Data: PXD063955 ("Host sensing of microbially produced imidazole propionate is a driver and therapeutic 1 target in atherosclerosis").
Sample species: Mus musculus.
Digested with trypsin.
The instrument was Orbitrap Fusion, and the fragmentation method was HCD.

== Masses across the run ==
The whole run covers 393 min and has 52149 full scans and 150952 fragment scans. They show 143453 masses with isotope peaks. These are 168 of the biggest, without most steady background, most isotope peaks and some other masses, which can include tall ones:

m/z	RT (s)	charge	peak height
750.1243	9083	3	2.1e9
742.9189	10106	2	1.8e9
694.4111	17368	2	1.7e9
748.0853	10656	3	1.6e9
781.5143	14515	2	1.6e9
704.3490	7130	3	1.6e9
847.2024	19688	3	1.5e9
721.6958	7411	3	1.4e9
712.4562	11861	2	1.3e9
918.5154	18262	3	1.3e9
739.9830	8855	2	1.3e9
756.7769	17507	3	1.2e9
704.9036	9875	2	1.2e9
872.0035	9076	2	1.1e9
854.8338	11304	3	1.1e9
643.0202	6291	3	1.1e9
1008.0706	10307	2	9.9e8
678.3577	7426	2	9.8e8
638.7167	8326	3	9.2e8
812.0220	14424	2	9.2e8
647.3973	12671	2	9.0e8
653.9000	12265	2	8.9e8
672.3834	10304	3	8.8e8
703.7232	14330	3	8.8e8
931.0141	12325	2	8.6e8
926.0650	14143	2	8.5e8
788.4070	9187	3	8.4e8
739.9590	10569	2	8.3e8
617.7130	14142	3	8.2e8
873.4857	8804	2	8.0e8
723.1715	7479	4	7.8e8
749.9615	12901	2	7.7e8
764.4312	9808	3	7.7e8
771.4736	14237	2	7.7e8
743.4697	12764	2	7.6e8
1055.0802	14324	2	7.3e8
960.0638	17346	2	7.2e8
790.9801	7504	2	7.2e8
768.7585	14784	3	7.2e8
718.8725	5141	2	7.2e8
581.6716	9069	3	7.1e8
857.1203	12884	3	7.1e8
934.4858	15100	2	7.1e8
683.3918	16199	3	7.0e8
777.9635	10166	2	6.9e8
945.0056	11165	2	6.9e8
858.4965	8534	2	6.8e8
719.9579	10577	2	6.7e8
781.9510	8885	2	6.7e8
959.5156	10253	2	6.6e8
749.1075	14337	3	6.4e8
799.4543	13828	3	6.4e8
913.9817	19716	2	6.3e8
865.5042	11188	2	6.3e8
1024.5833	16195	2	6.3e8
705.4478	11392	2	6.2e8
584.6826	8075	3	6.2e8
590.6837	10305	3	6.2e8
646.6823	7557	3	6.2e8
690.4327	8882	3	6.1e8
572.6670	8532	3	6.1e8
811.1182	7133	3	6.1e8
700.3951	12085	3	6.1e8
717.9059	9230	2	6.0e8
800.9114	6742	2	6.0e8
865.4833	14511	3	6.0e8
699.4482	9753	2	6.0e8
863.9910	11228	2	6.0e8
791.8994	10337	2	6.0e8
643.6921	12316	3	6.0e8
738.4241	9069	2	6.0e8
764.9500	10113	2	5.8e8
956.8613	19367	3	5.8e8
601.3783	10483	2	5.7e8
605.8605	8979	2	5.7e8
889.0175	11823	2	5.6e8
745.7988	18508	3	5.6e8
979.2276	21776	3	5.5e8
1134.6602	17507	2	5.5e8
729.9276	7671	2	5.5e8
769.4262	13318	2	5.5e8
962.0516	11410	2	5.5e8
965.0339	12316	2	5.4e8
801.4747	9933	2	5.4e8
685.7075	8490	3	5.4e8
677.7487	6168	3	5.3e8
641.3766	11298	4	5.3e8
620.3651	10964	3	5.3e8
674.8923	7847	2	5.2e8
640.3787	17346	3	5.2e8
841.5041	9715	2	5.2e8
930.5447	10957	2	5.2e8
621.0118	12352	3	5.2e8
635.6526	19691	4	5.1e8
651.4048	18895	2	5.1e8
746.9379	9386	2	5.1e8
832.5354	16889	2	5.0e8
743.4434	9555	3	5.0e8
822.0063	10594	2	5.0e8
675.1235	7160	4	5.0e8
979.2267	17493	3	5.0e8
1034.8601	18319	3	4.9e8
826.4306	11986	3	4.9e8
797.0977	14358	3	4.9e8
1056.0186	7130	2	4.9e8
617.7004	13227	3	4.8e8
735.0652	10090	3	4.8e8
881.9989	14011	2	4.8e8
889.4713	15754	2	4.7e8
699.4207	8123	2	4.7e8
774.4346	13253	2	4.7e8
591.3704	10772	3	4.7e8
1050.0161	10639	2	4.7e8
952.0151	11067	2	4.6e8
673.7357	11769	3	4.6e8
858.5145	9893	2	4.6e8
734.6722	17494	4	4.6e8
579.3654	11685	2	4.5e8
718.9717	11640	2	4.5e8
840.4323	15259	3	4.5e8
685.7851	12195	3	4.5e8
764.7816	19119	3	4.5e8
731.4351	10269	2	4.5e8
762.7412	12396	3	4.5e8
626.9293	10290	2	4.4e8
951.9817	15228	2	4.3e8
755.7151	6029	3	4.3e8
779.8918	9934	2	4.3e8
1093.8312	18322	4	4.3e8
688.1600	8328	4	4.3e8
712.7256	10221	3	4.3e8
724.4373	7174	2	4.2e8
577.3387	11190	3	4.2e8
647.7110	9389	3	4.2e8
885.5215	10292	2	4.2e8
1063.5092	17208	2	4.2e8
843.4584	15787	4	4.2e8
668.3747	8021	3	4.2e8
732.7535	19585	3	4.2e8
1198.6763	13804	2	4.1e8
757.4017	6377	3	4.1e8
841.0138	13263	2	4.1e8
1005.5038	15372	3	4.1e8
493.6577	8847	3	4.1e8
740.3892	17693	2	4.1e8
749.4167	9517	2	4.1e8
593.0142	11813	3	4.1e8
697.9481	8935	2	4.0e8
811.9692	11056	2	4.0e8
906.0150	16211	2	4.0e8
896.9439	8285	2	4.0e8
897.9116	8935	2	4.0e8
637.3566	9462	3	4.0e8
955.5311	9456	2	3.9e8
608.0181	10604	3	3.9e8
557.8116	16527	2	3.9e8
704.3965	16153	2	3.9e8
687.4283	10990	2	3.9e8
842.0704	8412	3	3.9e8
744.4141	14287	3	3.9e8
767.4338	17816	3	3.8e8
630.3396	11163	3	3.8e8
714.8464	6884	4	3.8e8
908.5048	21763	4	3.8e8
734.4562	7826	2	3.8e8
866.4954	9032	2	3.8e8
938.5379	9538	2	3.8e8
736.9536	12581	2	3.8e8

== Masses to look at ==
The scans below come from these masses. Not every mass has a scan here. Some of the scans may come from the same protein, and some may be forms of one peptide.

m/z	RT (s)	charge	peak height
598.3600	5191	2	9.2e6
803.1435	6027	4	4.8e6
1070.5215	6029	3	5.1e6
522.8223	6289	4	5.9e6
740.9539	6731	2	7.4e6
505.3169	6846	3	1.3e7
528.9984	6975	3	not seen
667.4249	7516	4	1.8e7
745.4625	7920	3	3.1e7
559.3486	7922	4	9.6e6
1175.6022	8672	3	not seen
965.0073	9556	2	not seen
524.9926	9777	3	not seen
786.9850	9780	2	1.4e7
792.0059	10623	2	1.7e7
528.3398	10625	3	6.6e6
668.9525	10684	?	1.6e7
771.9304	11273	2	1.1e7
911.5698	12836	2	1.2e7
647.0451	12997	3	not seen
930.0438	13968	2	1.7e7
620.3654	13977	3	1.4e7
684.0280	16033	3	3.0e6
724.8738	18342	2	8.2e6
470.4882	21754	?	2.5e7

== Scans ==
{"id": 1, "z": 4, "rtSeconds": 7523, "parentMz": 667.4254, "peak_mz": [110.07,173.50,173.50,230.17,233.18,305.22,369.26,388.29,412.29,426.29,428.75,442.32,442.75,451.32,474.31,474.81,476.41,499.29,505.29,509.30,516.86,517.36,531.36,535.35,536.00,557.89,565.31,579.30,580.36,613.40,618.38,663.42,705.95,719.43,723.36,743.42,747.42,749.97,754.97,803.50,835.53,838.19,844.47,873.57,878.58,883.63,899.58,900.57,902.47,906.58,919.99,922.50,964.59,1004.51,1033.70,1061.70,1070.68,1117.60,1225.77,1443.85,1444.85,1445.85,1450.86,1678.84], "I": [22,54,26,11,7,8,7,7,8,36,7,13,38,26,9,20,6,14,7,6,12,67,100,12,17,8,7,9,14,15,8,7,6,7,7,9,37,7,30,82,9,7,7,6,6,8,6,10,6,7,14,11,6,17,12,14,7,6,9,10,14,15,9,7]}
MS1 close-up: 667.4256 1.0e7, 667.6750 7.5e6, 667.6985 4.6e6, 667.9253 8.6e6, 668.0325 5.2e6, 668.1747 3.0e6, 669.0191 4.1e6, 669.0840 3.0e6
ID: [TMTpro]-K[TMTpro]NPLPPSVGVADK[TMTpro]K[TMTpro] (99%)
Fragment annotation: 451.32: y_1 | 883.63: y_2 | 442.32: y_2 2+ | 535.35: y_4 2+ | 1225.77: y_6 | 613.40: y_6 2+ | 754.97: y_9 2+ | 803.50: y_10 2+ | 536.00: y_10 3+ | 369.26: b_1 2+ | 426.29: b_2 2+ | 474.81: b_3 2+ | 1061.70: b_4 | 531.36: b_4 2+ | 749.97: b_9 2+ | 1033.70: a_4 | 305.22: whole tag
Looks chimeric with: [TMTpro]-EALEHLC[Carbamidomethyl]TYEK[TMTpro]/3 at m/z 667.69, with 505.29: b_2 | 580.36: y_2 | 618.38: b_3 | 743.42: y_3 | 747.42: b_4 | 1004.51: y_5 | 1117.60: y_6

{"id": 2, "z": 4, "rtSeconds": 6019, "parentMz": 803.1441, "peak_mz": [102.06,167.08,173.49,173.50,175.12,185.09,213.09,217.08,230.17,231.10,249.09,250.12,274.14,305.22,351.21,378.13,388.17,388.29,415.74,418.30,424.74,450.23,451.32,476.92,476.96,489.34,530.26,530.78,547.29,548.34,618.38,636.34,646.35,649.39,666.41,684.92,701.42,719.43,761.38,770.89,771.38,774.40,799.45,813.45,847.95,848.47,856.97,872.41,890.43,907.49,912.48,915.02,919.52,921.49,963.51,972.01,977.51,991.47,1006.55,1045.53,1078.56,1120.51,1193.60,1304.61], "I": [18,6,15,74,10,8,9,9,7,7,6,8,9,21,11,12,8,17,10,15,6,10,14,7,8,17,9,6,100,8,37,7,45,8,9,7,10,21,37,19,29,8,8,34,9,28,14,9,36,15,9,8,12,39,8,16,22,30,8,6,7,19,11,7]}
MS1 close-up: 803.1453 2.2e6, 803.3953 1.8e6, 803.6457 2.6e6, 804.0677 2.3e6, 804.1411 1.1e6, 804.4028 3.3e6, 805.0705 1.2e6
ID: [TMTpro]-LAETEETDK[TMTpro]SETM[Oxidation]ETEDVPTSSR (99%)
Fragment annotation: 175.12: y_1 | 450.23: y_4 | 547.29: y_5 | 274.14: y_5 2+ | 646.35: y_6 | 761.38: y_7 | 890.43: y_8 | 991.47: y_9 | 1120.51: y_10 | 418.30: b_1 | 489.34: b_2 | 618.38: b_3 | 719.43: b_4 | 848.47: b_5 | 977.51: b_6 | 1078.56: b_7 | 1193.60: b_8 | 813.45: b_9 2+ | 856.97: b_10 2+ | 921.49: b_11 2+ | 972.01: b_12 2+ | 1045.53: b_13 2+ | 530.26: y_5-NH3 | 872.41: y_8-H2O | 1304.61: y_12-CH4SO | 701.42: b_4-H2O | 847.95: b_10-H2O 2+ | 912.48: b_11-H2O 2+ | 213.09: int(ET-H2O) | 217.08: int(TD) | 231.10: int(ET) | 249.09: int(TM[Oxidation]) | 378.13: int(ETM[Oxidation]) | 548.34: int(DK[TMTpro]) | 649.39: int(TDK[TMTpro]) | 102.06: imm(E) | 305.22: whole tag

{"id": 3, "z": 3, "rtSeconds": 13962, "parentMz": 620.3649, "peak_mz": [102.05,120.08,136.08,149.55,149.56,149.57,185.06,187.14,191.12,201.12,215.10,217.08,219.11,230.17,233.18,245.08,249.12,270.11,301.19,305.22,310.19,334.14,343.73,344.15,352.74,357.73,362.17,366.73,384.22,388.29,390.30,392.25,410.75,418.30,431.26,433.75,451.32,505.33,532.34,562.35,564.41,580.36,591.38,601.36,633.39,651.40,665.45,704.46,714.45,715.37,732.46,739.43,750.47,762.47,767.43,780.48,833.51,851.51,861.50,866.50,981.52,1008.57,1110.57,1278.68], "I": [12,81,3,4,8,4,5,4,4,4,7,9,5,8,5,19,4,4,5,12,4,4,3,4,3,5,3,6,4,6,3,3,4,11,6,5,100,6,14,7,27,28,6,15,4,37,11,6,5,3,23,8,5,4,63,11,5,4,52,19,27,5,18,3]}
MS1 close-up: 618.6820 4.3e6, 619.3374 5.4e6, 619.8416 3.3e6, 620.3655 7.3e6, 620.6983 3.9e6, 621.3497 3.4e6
ID: [TMTpro]-LNSIEFADTIK[TMTpro] (99%)
Fragment annotation: 451.32: y_1 | 564.41: y_2 | 665.45: y_3 | 780.48: y_4 | 851.51: y_5 | 418.30: b_1 | 532.34: b_2 | 732.46: b_4 | 861.50: b_5 | 1008.57: b_6 | 762.47: y_4-H2O | 833.51: y_5-H2O | 601.36: b_3-H2O | 714.45: b_4-H2O | 390.30: a_1 | 591.38: a_3 | 704.46: a_4 | 191.12: int(FA-CO) | 201.12: int(SI) | 217.08: int(DT) | 219.11: int(FA) | 334.14: int(FAD) | 102.05: imm(E) | 120.08: imm(F) | 305.22: whole tag

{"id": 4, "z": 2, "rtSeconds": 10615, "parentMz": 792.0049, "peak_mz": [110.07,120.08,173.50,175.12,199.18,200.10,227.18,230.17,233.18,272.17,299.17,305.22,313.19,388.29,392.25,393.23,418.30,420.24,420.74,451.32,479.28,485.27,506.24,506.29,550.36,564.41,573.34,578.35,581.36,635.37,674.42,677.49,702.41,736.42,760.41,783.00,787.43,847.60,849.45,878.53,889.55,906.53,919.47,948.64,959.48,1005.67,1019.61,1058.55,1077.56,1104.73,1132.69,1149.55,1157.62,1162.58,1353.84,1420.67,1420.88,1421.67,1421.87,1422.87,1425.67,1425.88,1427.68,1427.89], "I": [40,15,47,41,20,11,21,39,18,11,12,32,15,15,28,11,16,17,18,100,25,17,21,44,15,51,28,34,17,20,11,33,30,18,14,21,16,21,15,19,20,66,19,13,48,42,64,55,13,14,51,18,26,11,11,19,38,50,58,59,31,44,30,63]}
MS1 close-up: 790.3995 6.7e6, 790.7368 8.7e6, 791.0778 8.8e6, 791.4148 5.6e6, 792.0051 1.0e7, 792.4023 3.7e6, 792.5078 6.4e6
ID: [TMTpro]-SSVGTGLLLK[TMTpro] (99%)
Fragment annotation: 451.32: y_1 | 564.41: y_2 | 677.49: y_3 | 847.60: y_5 | 948.64: y_6 | 1005.67: y_7 | 1104.73: y_8 | 392.25: b_1 | 479.28: b_2 | 578.35: b_3 | 635.37: b_4 | 736.42: b_5 | 906.53: b_7 | 1019.61: b_8 | 1132.69: b_9 | 550.36: a_3 | 878.53: a_7 | 783.00: p-H2O 2+ | 305.22: whole tag

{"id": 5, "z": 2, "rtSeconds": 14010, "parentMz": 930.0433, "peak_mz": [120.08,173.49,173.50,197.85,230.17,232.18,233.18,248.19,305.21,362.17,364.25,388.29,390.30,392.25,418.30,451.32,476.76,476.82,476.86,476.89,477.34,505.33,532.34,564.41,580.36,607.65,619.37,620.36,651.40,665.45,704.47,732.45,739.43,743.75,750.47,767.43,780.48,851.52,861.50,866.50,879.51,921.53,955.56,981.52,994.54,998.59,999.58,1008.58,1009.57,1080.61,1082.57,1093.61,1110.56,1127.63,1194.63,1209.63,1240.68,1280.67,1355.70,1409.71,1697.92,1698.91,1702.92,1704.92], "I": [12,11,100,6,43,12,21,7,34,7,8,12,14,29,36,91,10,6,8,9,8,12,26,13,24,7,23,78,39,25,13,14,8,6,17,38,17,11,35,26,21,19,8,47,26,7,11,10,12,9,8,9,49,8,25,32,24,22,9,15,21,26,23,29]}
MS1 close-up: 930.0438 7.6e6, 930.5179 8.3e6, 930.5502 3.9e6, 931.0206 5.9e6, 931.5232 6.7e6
Same neutral mass as scan 3, at another charge. The peaks in common include that scan's b_4, b_5, b_6, y_1, y_2, y_3, y_4 and y_5.
ID: [TMTpro]-LNSIEFADTIK[TMTpro] (99%)
Fragment annotation: 451.32: y_1 | 564.41: y_2 | 665.45: y_3 | 780.48: y_4 | 851.52: y_5 | 998.59: y_6 | 1127.63: y_7 | 418.30: b_1 | 532.34: b_2 | 619.37: b_3 | 732.45: b_4 | 861.50: b_5 | 1008.58: b_6 | 1194.63: b_8 | 390.30: a_1 | 704.47: a_4 | 921.53: p-NH3 2+ | 120.08: imm(F) | 305.21: whole tag

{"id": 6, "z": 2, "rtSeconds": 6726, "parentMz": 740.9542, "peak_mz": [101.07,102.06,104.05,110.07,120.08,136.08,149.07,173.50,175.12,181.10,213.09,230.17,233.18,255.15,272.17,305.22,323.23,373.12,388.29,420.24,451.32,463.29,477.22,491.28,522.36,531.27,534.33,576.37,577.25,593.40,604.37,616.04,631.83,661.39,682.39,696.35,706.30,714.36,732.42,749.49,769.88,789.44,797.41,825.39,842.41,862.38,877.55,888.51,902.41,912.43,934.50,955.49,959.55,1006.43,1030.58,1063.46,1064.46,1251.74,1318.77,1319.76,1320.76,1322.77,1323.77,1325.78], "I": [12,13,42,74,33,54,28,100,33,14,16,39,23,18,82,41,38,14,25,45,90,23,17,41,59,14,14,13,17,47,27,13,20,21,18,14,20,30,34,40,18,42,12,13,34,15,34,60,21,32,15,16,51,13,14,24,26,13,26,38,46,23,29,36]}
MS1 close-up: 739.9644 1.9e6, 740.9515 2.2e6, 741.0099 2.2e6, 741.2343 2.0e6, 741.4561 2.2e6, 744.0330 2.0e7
ID: [TMTpro]-DALGAGVAAK[TMTpro] (99%)
Fragment annotation: 451.32: y_1 | 522.36: y_2 | 593.40: y_3 | 749.49: y_5 | 877.55: y_7 | 420.24: b_1 | 491.28: b_2 | 604.37: b_3 | 661.39: b_4 | 732.42: b_5 | 789.44: b_6 | 888.51: b_7 | 959.55: b_8 | 1030.58: b_9 | 463.29: a_2 | 576.37: a_3 | 305.22: whole tag

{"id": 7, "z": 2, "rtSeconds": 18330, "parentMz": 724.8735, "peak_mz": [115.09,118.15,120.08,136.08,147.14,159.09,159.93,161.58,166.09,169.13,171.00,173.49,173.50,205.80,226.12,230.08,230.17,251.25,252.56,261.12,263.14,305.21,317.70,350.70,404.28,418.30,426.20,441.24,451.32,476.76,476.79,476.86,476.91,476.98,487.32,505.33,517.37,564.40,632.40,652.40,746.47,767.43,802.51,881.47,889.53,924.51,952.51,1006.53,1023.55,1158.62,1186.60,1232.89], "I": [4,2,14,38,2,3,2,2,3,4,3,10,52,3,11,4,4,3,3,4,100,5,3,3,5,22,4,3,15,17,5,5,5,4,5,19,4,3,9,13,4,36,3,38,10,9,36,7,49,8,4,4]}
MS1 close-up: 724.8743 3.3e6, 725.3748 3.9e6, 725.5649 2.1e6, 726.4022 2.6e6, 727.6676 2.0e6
ID: [TMTpro]-LSFDNAAYPF (99%)
Fragment annotation: 166.09: y_1 | 263.14: y_2 | 426.20: y_3 | 418.30: b_1 | 505.33: b_2 | 652.40: b_3 | 767.43: b_4 | 881.47: b_5 | 952.51: b_6 | 1023.55: b_7 | 1186.60: b_8 | 487.32: b_2-H2O | 1006.53: b_7-NH3 | 924.51: a_6 | 1158.62: a_8 | 230.08: int(DN) | 261.12: int(YP) | 120.08: imm(F) | 136.08: imm(Y) | 305.21: whole tag

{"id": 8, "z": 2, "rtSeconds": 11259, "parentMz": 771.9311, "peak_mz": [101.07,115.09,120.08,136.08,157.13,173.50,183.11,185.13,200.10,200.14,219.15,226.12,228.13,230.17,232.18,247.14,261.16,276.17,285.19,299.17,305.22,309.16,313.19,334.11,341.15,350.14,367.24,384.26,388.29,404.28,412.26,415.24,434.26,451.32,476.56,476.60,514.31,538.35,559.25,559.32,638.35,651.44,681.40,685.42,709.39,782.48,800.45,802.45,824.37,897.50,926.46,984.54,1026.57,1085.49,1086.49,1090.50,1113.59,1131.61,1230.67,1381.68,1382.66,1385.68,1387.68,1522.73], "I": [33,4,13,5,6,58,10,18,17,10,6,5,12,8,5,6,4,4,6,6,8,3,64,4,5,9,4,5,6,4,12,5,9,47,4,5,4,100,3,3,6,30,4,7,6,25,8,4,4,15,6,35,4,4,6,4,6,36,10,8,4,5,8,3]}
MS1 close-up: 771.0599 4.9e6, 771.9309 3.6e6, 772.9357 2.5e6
ID: LAQVFSDMISK[TMTpro] (99%)
Fragment annotation: 451.32: y_1 | 538.35: y_2 | 651.44: y_3 | 782.48: y_4 | 897.50: y_5 | 984.54: y_6 | 1131.61: y_7 | 1230.67: y_8 | 185.13: b_2 | 313.19: b_3 | 412.26: b_4 | 559.32: b_5 | 1113.59: y_7-H2O | 157.13: a_2 | 285.19: a_3 | 384.26: a_4 | 200.10: int(AQ) | 200.14: int(QV-CO) | 219.15: int(VF-CO) | 228.13: int(QV) | 247.14: int(VF) | 299.17: int(AQV) | 334.11: int(SDM) | 350.14: int(FSD) | 101.07: imm(Q) | 120.08: imm(F) | 305.22: whole tag

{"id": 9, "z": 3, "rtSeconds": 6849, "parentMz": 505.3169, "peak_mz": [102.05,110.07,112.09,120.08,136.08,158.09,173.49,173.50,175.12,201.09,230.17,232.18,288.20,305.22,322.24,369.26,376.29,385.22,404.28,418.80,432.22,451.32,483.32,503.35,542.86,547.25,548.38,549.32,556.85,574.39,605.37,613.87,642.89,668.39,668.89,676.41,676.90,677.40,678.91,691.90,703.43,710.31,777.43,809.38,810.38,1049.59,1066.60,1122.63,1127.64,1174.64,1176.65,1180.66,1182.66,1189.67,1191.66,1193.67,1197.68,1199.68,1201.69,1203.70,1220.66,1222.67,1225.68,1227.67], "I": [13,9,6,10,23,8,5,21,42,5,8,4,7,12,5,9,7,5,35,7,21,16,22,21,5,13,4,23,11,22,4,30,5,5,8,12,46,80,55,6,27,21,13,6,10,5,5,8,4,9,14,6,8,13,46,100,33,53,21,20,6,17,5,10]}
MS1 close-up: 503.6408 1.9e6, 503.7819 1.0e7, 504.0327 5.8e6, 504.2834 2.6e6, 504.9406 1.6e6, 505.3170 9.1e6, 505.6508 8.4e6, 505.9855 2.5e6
ID: [TMTpro]-K[TMTpro]VEFNIR (99%)
Fragment annotation: 175.12: y_1 | 288.20: y_2 | 549.32: y_4 | 777.43: y_6 | 369.26: b_1 2+ | 418.80: b_2 2+ | 483.32: b_3 2+ | 556.85: b_4 2+ | 613.87: b_5 2+ | 158.09: y_1-NH3 | 385.22: y_3-NH3 | 102.05: imm(E) | 112.09: imm(R-NH3) | 120.08: imm(F) | 305.22: whole tag

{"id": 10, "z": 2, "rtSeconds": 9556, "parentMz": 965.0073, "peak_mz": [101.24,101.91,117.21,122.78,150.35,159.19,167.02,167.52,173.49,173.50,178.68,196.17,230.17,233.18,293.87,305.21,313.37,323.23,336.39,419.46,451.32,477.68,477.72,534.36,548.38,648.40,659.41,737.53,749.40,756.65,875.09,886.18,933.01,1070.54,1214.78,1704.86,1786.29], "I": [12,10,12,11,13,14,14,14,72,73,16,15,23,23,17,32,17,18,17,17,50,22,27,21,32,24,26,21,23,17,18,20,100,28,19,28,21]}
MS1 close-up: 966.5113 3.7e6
ID: unidentified

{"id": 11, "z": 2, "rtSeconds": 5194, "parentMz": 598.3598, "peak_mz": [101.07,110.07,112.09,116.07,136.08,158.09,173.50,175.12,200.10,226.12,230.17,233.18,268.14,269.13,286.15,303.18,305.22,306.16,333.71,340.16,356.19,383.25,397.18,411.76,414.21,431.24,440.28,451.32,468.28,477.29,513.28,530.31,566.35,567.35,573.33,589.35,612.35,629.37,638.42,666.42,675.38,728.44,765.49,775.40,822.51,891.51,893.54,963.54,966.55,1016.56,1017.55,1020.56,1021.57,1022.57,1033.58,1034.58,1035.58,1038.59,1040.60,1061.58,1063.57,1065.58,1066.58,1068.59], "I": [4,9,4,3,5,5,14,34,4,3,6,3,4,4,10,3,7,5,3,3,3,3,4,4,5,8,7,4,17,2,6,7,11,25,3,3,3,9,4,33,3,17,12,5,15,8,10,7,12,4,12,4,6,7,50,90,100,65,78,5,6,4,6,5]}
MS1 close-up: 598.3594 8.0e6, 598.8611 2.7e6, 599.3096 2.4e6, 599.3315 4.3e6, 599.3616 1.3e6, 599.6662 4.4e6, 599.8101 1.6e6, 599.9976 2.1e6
ID: [TMTpro]-YVVVGAQR (99%)
Fragment annotation: 175.12: y_1 | 303.18: y_2 | 431.24: y_4 | 530.31: y_5 | 629.37: y_6 | 728.44: y_7 | 468.28: b_1 | 567.35: b_2 | 666.42: b_3 | 765.49: b_4 | 822.51: b_5 | 893.54: b_6 | 158.09: y_1-NH3 | 286.15: y_2-NH3 | 414.21: y_4-NH3 | 513.28: y_5-NH3 | 612.35: y_6-NH3 | 440.28: a_1 | 638.42: a_3 | 589.35: p-H2O 2+ | 356.19: int(VGAQ) | 101.07: imm(Q) | 112.09: imm(R-NH3) | 136.08: imm(Y) | 305.22: whole tag

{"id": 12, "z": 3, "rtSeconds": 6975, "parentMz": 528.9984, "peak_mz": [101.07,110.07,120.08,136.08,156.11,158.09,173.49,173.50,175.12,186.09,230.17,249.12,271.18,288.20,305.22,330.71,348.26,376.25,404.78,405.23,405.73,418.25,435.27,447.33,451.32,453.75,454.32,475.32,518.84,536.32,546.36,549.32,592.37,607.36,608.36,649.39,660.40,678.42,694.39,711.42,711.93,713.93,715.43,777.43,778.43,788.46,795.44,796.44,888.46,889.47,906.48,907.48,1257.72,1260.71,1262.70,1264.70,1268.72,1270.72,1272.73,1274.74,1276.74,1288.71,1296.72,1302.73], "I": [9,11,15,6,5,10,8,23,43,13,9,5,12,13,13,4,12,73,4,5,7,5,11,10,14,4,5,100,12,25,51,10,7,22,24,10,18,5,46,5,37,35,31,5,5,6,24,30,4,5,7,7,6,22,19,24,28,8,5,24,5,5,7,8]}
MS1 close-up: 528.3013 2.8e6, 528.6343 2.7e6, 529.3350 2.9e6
Relative to scan 9, the neutral mass is about 71.04 Da heavier. Shared peaks include scan 9's y_1, y_2, y_4 and y_6. Shifted by that mass, divided by the ion's charge: that scan's b_1 2+ to 404.78 (b_2 2+ here), b_2 2+ to 454.32 (b_3 2+ here), b_3 2+ to 518.84 (b_4 2+ here), b_4 2+ to 592.37 (b_5 2+ here), b_5 2+ to 649.39 (b_6 2+ here).
ID: [TMTpro]-AK[TMTpro]VEFNIR (99%)
Fragment annotation: 175.12: y_1 | 288.20: y_2 | 549.32: y_4 | 777.43: y_6 | 376.25: b_1 | 404.78: b_2 2+ | 454.32: b_3 2+ | 518.84: b_4 2+ | 592.37: b_5 2+ | 649.39: b_6 2+ | 158.09: y_1-NH3 | 271.18: y_2-NH3 | 348.26: a_1 | 120.08: imm(F) | 305.22: whole tag

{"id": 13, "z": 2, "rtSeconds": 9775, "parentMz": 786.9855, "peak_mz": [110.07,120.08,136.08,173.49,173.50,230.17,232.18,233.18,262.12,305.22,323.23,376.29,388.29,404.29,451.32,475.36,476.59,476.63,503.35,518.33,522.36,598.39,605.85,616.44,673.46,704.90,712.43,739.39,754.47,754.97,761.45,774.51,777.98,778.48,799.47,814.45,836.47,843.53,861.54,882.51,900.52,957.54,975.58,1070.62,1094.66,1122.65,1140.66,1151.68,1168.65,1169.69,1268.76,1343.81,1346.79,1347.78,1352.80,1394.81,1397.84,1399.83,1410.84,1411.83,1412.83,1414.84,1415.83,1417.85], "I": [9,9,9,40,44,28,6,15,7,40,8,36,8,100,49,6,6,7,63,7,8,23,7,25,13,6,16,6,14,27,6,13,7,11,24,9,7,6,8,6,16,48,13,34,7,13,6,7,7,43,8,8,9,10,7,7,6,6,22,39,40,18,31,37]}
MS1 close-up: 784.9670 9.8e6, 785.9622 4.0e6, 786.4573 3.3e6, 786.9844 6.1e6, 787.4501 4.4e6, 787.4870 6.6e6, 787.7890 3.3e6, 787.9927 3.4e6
ID: [TMTpro]-VVLGTSNFK[TMTpro] (99%)
Fragment annotation: 451.32: y_1 | 598.39: y_2 | 712.43: y_3 | 799.47: y_4 | 900.52: y_5 | 957.54: y_6 | 1070.62: y_7 | 1169.69: y_8 | 404.29: b_1 | 503.35: b_2 | 616.44: b_3 | 673.46: b_4 | 774.51: b_5 | 861.54: b_6 | 975.58: b_7 | 1122.65: b_8 | 882.51: y_5-H2O | 1151.68: y_8-H2O | 843.53: b_6-H2O | 376.29: a_1 | 475.36: a_2 | 1094.66: a_8 | 777.98: p-H2O 2+ | 778.48: p-NH3 2+ | 262.12: int(NF) | 120.08: imm(F) | 305.22: whole tag

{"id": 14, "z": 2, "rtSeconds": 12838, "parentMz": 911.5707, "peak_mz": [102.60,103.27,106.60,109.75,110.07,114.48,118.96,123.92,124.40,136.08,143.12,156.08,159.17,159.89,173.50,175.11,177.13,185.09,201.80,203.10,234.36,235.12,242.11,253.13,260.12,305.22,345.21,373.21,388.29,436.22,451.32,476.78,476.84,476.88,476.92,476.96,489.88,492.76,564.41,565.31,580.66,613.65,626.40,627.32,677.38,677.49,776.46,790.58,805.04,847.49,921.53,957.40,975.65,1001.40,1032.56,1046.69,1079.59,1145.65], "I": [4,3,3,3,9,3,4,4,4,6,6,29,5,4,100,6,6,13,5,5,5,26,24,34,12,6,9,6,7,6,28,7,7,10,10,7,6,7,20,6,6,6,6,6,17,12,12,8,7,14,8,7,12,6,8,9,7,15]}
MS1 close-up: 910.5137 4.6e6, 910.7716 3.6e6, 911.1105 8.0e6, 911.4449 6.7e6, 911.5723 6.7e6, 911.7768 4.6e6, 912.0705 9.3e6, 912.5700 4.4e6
ID: [TMTpro]-TAAEVAGQLIIK[TMTpro] (99%)
Fragment annotation: 451.32: y_1 | 564.41: y_2 | 677.49: y_3 | 790.58: y_4 | 975.65: y_6 | 1046.69: y_7 | 677.38: b_4 | 776.46: b_5 | 847.49: b_6 | 1032.56: b_8 | 1145.65: b_9 | 305.22: whole tag

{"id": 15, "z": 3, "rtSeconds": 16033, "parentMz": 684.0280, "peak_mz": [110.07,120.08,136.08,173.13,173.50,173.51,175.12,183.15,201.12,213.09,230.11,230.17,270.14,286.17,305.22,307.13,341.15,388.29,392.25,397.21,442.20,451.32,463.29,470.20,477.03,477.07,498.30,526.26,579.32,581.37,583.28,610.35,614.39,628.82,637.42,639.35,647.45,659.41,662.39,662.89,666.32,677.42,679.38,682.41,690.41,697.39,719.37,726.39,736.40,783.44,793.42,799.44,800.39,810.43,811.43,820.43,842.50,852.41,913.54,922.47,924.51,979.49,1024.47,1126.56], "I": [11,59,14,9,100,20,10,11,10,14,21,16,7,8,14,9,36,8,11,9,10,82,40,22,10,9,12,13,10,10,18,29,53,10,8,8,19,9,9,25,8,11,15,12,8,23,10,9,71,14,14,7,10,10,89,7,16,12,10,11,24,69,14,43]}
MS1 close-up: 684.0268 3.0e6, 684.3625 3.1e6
ID: [TMTpro]-SAFSNLFGGEPLSYTR (99%)
Fragment annotation: 175.12: y_1 | 526.26: y_4 | 639.35: y_5 | 736.40: y_6 | 922.47: y_8 | 979.49: y_9 | 1126.56: y_10 | 392.25: b_1 | 463.29: b_2 | 610.35: b_3 | 697.39: b_4 | 811.43: b_5 | 924.51: b_6 | 719.37: y_6-NH3 | 679.38: b_4-H2O | 793.42: b_5-H2O | 173.13: int(LS-CO) | 201.12: int(LS) | 341.15: int(GGEP) | 120.08: imm(F) | 136.08: imm(Y) | 305.22: whole tag

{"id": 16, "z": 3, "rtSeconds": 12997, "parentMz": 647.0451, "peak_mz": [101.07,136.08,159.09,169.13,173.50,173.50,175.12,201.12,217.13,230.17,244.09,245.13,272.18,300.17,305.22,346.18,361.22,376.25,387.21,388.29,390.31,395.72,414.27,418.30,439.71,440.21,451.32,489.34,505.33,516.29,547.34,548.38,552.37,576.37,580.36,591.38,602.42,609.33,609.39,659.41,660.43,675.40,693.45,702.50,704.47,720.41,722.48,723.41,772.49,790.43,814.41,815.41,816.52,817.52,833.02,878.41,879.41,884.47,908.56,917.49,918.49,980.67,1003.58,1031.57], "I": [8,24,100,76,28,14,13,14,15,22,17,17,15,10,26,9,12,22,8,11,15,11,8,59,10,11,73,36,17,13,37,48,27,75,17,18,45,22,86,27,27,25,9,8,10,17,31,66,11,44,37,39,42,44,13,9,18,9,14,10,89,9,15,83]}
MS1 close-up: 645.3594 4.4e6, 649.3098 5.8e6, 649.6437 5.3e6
ID: [TMTpro]-LEQDQLWIGTK[TMTpro] (99%)
Fragment annotation: 451.32: y_1 | 552.37: y_2 | 609.39: y_3 | 722.48: y_4 | 908.56: y_5 | 418.30: b_1 | 547.34: b_2 | 675.40: b_3 | 790.43: b_4 | 918.49: b_5 | 1031.57: b_6 | 591.38: y_3-H2O | 704.47: y_4-H2O | 390.31: a_1 | 1003.58: a_6 | 101.07: imm(Q) | 159.09: imm(W) | 305.22: whole tag
Looks chimeric with: [TMTpro]-AILVDLEPGTM[Oxidation]DSVR/3 at m/z 646.02, with 175.12: y_1 | 361.22: y_3 | 489.34: b_2 | 602.42: b_3 | 816.52: b_5 | 878.41: y_8

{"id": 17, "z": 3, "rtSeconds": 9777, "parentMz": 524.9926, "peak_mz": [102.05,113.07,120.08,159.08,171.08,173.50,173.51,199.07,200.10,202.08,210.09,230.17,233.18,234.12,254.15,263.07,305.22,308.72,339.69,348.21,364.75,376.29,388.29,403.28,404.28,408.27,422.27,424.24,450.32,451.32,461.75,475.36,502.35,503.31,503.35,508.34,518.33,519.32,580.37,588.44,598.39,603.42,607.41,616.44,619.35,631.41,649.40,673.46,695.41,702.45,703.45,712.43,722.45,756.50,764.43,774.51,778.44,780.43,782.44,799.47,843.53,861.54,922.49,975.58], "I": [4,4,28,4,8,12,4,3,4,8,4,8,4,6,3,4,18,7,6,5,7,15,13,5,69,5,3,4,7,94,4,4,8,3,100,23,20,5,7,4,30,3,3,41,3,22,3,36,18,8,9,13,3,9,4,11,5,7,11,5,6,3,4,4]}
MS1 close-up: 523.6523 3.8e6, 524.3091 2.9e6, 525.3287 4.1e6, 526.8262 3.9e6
The same neutral mass as scan 13, at another charge and at about the same time. Shared peaks include scan 13's b_4, b_5, b_6, b_7, y_1, y_2, y_3 and y_4.
ID: [TMTpro]-VVLGTSNFK[TMTpro] (99%)
Fragment annotation: 451.32: y_1 | 598.39: y_2 | 712.43: y_3 | 799.47: y_4 | 404.28: b_1 | 503.35: b_2 | 616.44: b_3 | 673.46: b_4 | 774.51: b_5 | 861.54: b_6 | 975.58: b_7 | 695.41: y_3-NH3 | 348.21: y_3-NH3 2+ | 782.44: y_4-NH3 | 756.50: b_5-H2O | 843.53: b_6-H2O | 376.29: a_1 | 475.36: a_2 | 588.44: a_3 | 519.32: p-NH3 3+ | 159.08: int(GT) | 202.08: int(SN) | 120.08: imm(F) | 305.22: whole tag

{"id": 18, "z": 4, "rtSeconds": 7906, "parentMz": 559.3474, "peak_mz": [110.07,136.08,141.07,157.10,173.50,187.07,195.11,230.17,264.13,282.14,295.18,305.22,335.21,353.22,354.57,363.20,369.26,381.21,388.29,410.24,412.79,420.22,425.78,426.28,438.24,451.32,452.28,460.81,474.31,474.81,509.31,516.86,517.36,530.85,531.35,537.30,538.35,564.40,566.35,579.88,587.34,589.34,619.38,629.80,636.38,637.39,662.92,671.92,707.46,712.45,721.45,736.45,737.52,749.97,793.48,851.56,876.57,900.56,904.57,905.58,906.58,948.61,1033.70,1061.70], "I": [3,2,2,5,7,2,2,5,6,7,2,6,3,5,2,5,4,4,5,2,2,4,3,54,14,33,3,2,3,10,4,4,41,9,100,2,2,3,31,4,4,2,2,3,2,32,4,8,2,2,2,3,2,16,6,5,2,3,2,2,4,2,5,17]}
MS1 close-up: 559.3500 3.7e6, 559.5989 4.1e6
Relative to scan 1, the neutral mass is about 432.31 Da lighter. The peaks in common include scan 1's b_1 2+, b_2 2+, b_3 2+, b_4, b_4 2+, b_9 2+ and y_1. Moved by the same mass, divided by the ion's charge: that scan's y_6 to 793.48 (y_5 here), y_10 2+ to 587.34 (y_9 2+ here).
ID: [TMTpro]-K[TMTpro]NPLPPSVGVADK[TMTpro] (99%)
Fragment annotation: 451.32: y_1 | 566.35: y_2 | 637.39: y_3 | 736.45: y_4 | 793.48: y_5 | 587.34: y_9 2+ | 737.52: b_1 | 369.26: b_1 2+ | 851.56: b_2 | 426.28: b_2 2+ | 948.61: b_3 | 474.81: b_3 2+ | 1061.70: b_4 | 531.35: b_4 2+ | 579.88: b_5 2+ | 671.92: b_7 2+ | 721.45: b_8 2+ | 749.97: b_9 2+ | 619.38: y_3-H2O | 662.92: b_7-H2O 2+ | 712.45: b_8-H2O 2+ | 1033.70: a_4 | 157.10: int(VG) | 187.07: int(AD) | 195.11: int(PP) | 264.13: int(PPS-H2O) | 282.14: int(PPS) | 381.21: int(PPSV) | 438.24: int(PPSVG) | 537.30: int(PPSVGV) | 305.22: whole tag

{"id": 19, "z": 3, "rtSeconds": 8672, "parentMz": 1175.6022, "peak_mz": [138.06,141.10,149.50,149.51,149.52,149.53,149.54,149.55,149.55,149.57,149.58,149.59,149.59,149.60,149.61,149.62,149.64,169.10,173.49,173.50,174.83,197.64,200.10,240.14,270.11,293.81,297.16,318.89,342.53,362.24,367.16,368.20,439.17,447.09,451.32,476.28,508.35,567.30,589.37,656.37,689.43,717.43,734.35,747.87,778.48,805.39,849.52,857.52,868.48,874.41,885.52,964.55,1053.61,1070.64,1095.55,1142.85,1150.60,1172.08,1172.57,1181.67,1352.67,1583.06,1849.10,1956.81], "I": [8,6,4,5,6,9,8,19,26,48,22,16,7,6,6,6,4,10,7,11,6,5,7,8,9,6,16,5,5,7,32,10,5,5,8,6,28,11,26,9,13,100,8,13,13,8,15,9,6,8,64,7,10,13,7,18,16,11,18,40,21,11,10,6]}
ID: [TMTpro]-GNLQPAPAQPPGDPAAQASVSN[Deamidated]GEDAGGGVGK[TMTpro] at M+1 (90%)
Fragment annotation: 451.32: y_1 | 508.35: y_2 | 778.48: y_6 | 849.52: y_7 | 964.55: y_8 | 1150.60: y_10 | 1352.67: y_12 | 1172.08: y_23 2+ | 362.24: b_1 | 476.28: b_2 | 589.37: b_3 | 717.43: b_4 | 885.52: b_6 | 1053.61: b_8 | 1181.67: b_9 | 567.30: y_10-NH3 2+ | 868.48: b_6-NH3 | 689.43: a_4 | 857.52: a_6 | 141.10: int(PA-CO) | 169.10: int(PA) | 200.10: int(AQ) | 240.14: int(APA) | 270.11: int(PGD) | 297.16: int(QPA) | 367.16: int(PPGD) | 368.20: int(APAQ)

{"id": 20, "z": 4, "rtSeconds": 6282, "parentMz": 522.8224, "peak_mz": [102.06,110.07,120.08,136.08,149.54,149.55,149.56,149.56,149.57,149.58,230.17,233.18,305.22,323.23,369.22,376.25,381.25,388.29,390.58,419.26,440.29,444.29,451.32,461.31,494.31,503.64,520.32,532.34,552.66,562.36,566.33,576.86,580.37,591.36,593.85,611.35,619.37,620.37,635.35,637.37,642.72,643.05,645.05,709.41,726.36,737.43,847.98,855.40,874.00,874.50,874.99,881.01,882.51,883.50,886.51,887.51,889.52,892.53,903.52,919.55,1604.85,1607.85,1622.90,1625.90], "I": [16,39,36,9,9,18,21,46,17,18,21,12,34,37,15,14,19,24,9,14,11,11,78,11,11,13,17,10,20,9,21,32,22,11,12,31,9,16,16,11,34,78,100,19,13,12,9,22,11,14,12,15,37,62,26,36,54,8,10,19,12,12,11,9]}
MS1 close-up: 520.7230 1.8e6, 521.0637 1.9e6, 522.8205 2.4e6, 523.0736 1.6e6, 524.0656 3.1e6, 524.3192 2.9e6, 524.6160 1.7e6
ID: [TMTpro]-RFEK[TMTpro]PLEEK[TMTpro] (99%)
Fragment annotation: 451.32: y_1 | 580.37: y_2 | 709.41: y_3 | 919.55: y_5 | 737.43: b_3 | 369.22: b_3 2+ | 390.58: b_4 3+ | 503.64: b_7 3+ | 562.36: y_2-H2O | 591.36: b_2-NH3 | 576.86: b_4-NH3 2+ | 102.06: imm(E) | 120.08: imm(F) | 305.22: whole tag

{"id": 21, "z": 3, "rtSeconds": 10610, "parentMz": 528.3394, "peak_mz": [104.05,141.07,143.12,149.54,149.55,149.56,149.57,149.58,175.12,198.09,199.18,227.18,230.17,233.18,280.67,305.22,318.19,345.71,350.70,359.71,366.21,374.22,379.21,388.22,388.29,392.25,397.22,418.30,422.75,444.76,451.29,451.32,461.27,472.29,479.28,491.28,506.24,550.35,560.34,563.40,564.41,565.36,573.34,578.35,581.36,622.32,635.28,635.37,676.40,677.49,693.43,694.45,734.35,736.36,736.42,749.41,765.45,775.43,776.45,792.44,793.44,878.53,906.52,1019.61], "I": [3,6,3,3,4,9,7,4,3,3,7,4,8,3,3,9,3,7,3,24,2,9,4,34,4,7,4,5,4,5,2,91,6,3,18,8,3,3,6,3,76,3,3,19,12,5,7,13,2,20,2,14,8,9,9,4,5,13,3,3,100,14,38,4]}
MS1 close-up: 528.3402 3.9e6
The same neutral mass as scan 4, at another charge and at about the same time. Shared peaks include scan 4's b_3, b_4, b_5, b_7, b_8, y_1, y_2 and y_3.
ID: [TMTpro]-SSVGTGLLLK[TMTpro] (99%)
Fragment annotation: 451.32: y_1 | 564.41: y_2 | 677.49: y_3 | 392.25: b_1 | 479.28: b_2 | 578.35: b_3 | 635.37: b_4 | 736.42: b_5 | 793.44: b_6 | 906.52: b_7 | 1019.61: b_8 | 461.27: b_2-H2O | 560.34: b_3-H2O | 775.43: b_6-H2O | 550.35: a_3 | 765.45: a_6 | 878.53: a_7 | 199.18: int(LL-CO) | 227.18: int(LL) | 305.22: whole tag

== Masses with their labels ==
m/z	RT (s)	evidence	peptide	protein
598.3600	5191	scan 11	[TMTpro]-YVVVGAQR	Tfrc
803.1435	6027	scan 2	[TMTpro]-LAETEETDK[TMTpro]SETM[Oxidation]ETEDVPTSSR	Tfrc
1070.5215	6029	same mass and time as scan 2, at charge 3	[TMTpro]-LAETEETDK[TMTpro]SETM[Oxidation]ETEDVPTSSR	Tfrc
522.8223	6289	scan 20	[TMTpro]-RFEK[TMTpro]PLEEK[TMTpro]	Serbp1
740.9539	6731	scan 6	[TMTpro]-DALGAGVAAK[TMTpro]	Tfrc
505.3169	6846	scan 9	[TMTpro]-K[TMTpro]VEFNIR	Serbp1
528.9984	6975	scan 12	[TMTpro]-AK[TMTpro]VEFNIR	Serbp1
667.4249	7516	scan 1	[TMTpro]-K[TMTpro]NPLPPSVGVADK[TMTpro]K[TMTpro]	Serbp1
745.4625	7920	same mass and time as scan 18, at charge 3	[TMTpro]-K[TMTpro]NPLPPSVGVADK[TMTpro]	Serbp1
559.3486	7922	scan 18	[TMTpro]-K[TMTpro]NPLPPSVGVADK[TMTpro]	Serbp1
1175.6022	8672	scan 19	[TMTpro]-GNLQPAPAQPPGDPAAQASVSN[Deamidated]GEDAGGGVGK[TMTpro] at M+1	Ubfd1
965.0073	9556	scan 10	not assigned	-
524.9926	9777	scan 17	[TMTpro]-VVLGTSNFK[TMTpro]	Tfrc
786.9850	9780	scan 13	[TMTpro]-VVLGTSNFK[TMTpro]	Tfrc
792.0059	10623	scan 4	[TMTpro]-SSVGTGLLLK[TMTpro]	Tfrc
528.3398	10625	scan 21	[TMTpro]-SSVGTGLLLK[TMTpro]	Tfrc
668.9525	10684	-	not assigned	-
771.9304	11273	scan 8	LAQVFSDMISK[TMTpro]	Tfrc
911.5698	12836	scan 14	[TMTpro]-TAAEVAGQLIIK[TMTpro]	Tfrc
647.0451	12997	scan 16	[TMTpro]-LEQDQLWIGTK[TMTpro]	Ubfd1
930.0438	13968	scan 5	[TMTpro]-LNSIEFADTIK[TMTpro]	Tfrc
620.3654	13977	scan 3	[TMTpro]-LNSIEFADTIK[TMTpro]	Tfrc
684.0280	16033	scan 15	[TMTpro]-SAFSNLFGGEPLSYTR	Tfrc
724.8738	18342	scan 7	[TMTpro]-LSFDNAAYPF	Tfrc
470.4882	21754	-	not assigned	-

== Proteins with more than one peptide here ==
- Scans 1, 9, 12, 18 and 20: 5 peptides of SERPINE1 mRNA-binding protein 1 (Serbp1, Q9CY58). These scans cover residues 79-92, 137-145 and 301-308 of its 407 residues.
- Scans 2, 3, 4, 5, 6, 7, 8, 11, 13, 14, 15, 17 and 21: 10 peptides of Transferrin receptor protein 1 (Tfrc, Q62351). These scans cover residues 7-22, 101-123, 137-147, 404-442, 490-498, 538-547 and 592-603 of its 763 residues.
- Scans 16 and 19: 2 peptides of Ubiquitin domain-containing protein UBFD1 (Ubfd1, Q78JW9). These scans cover residues 111-142 and 294-304 of its 368 residues.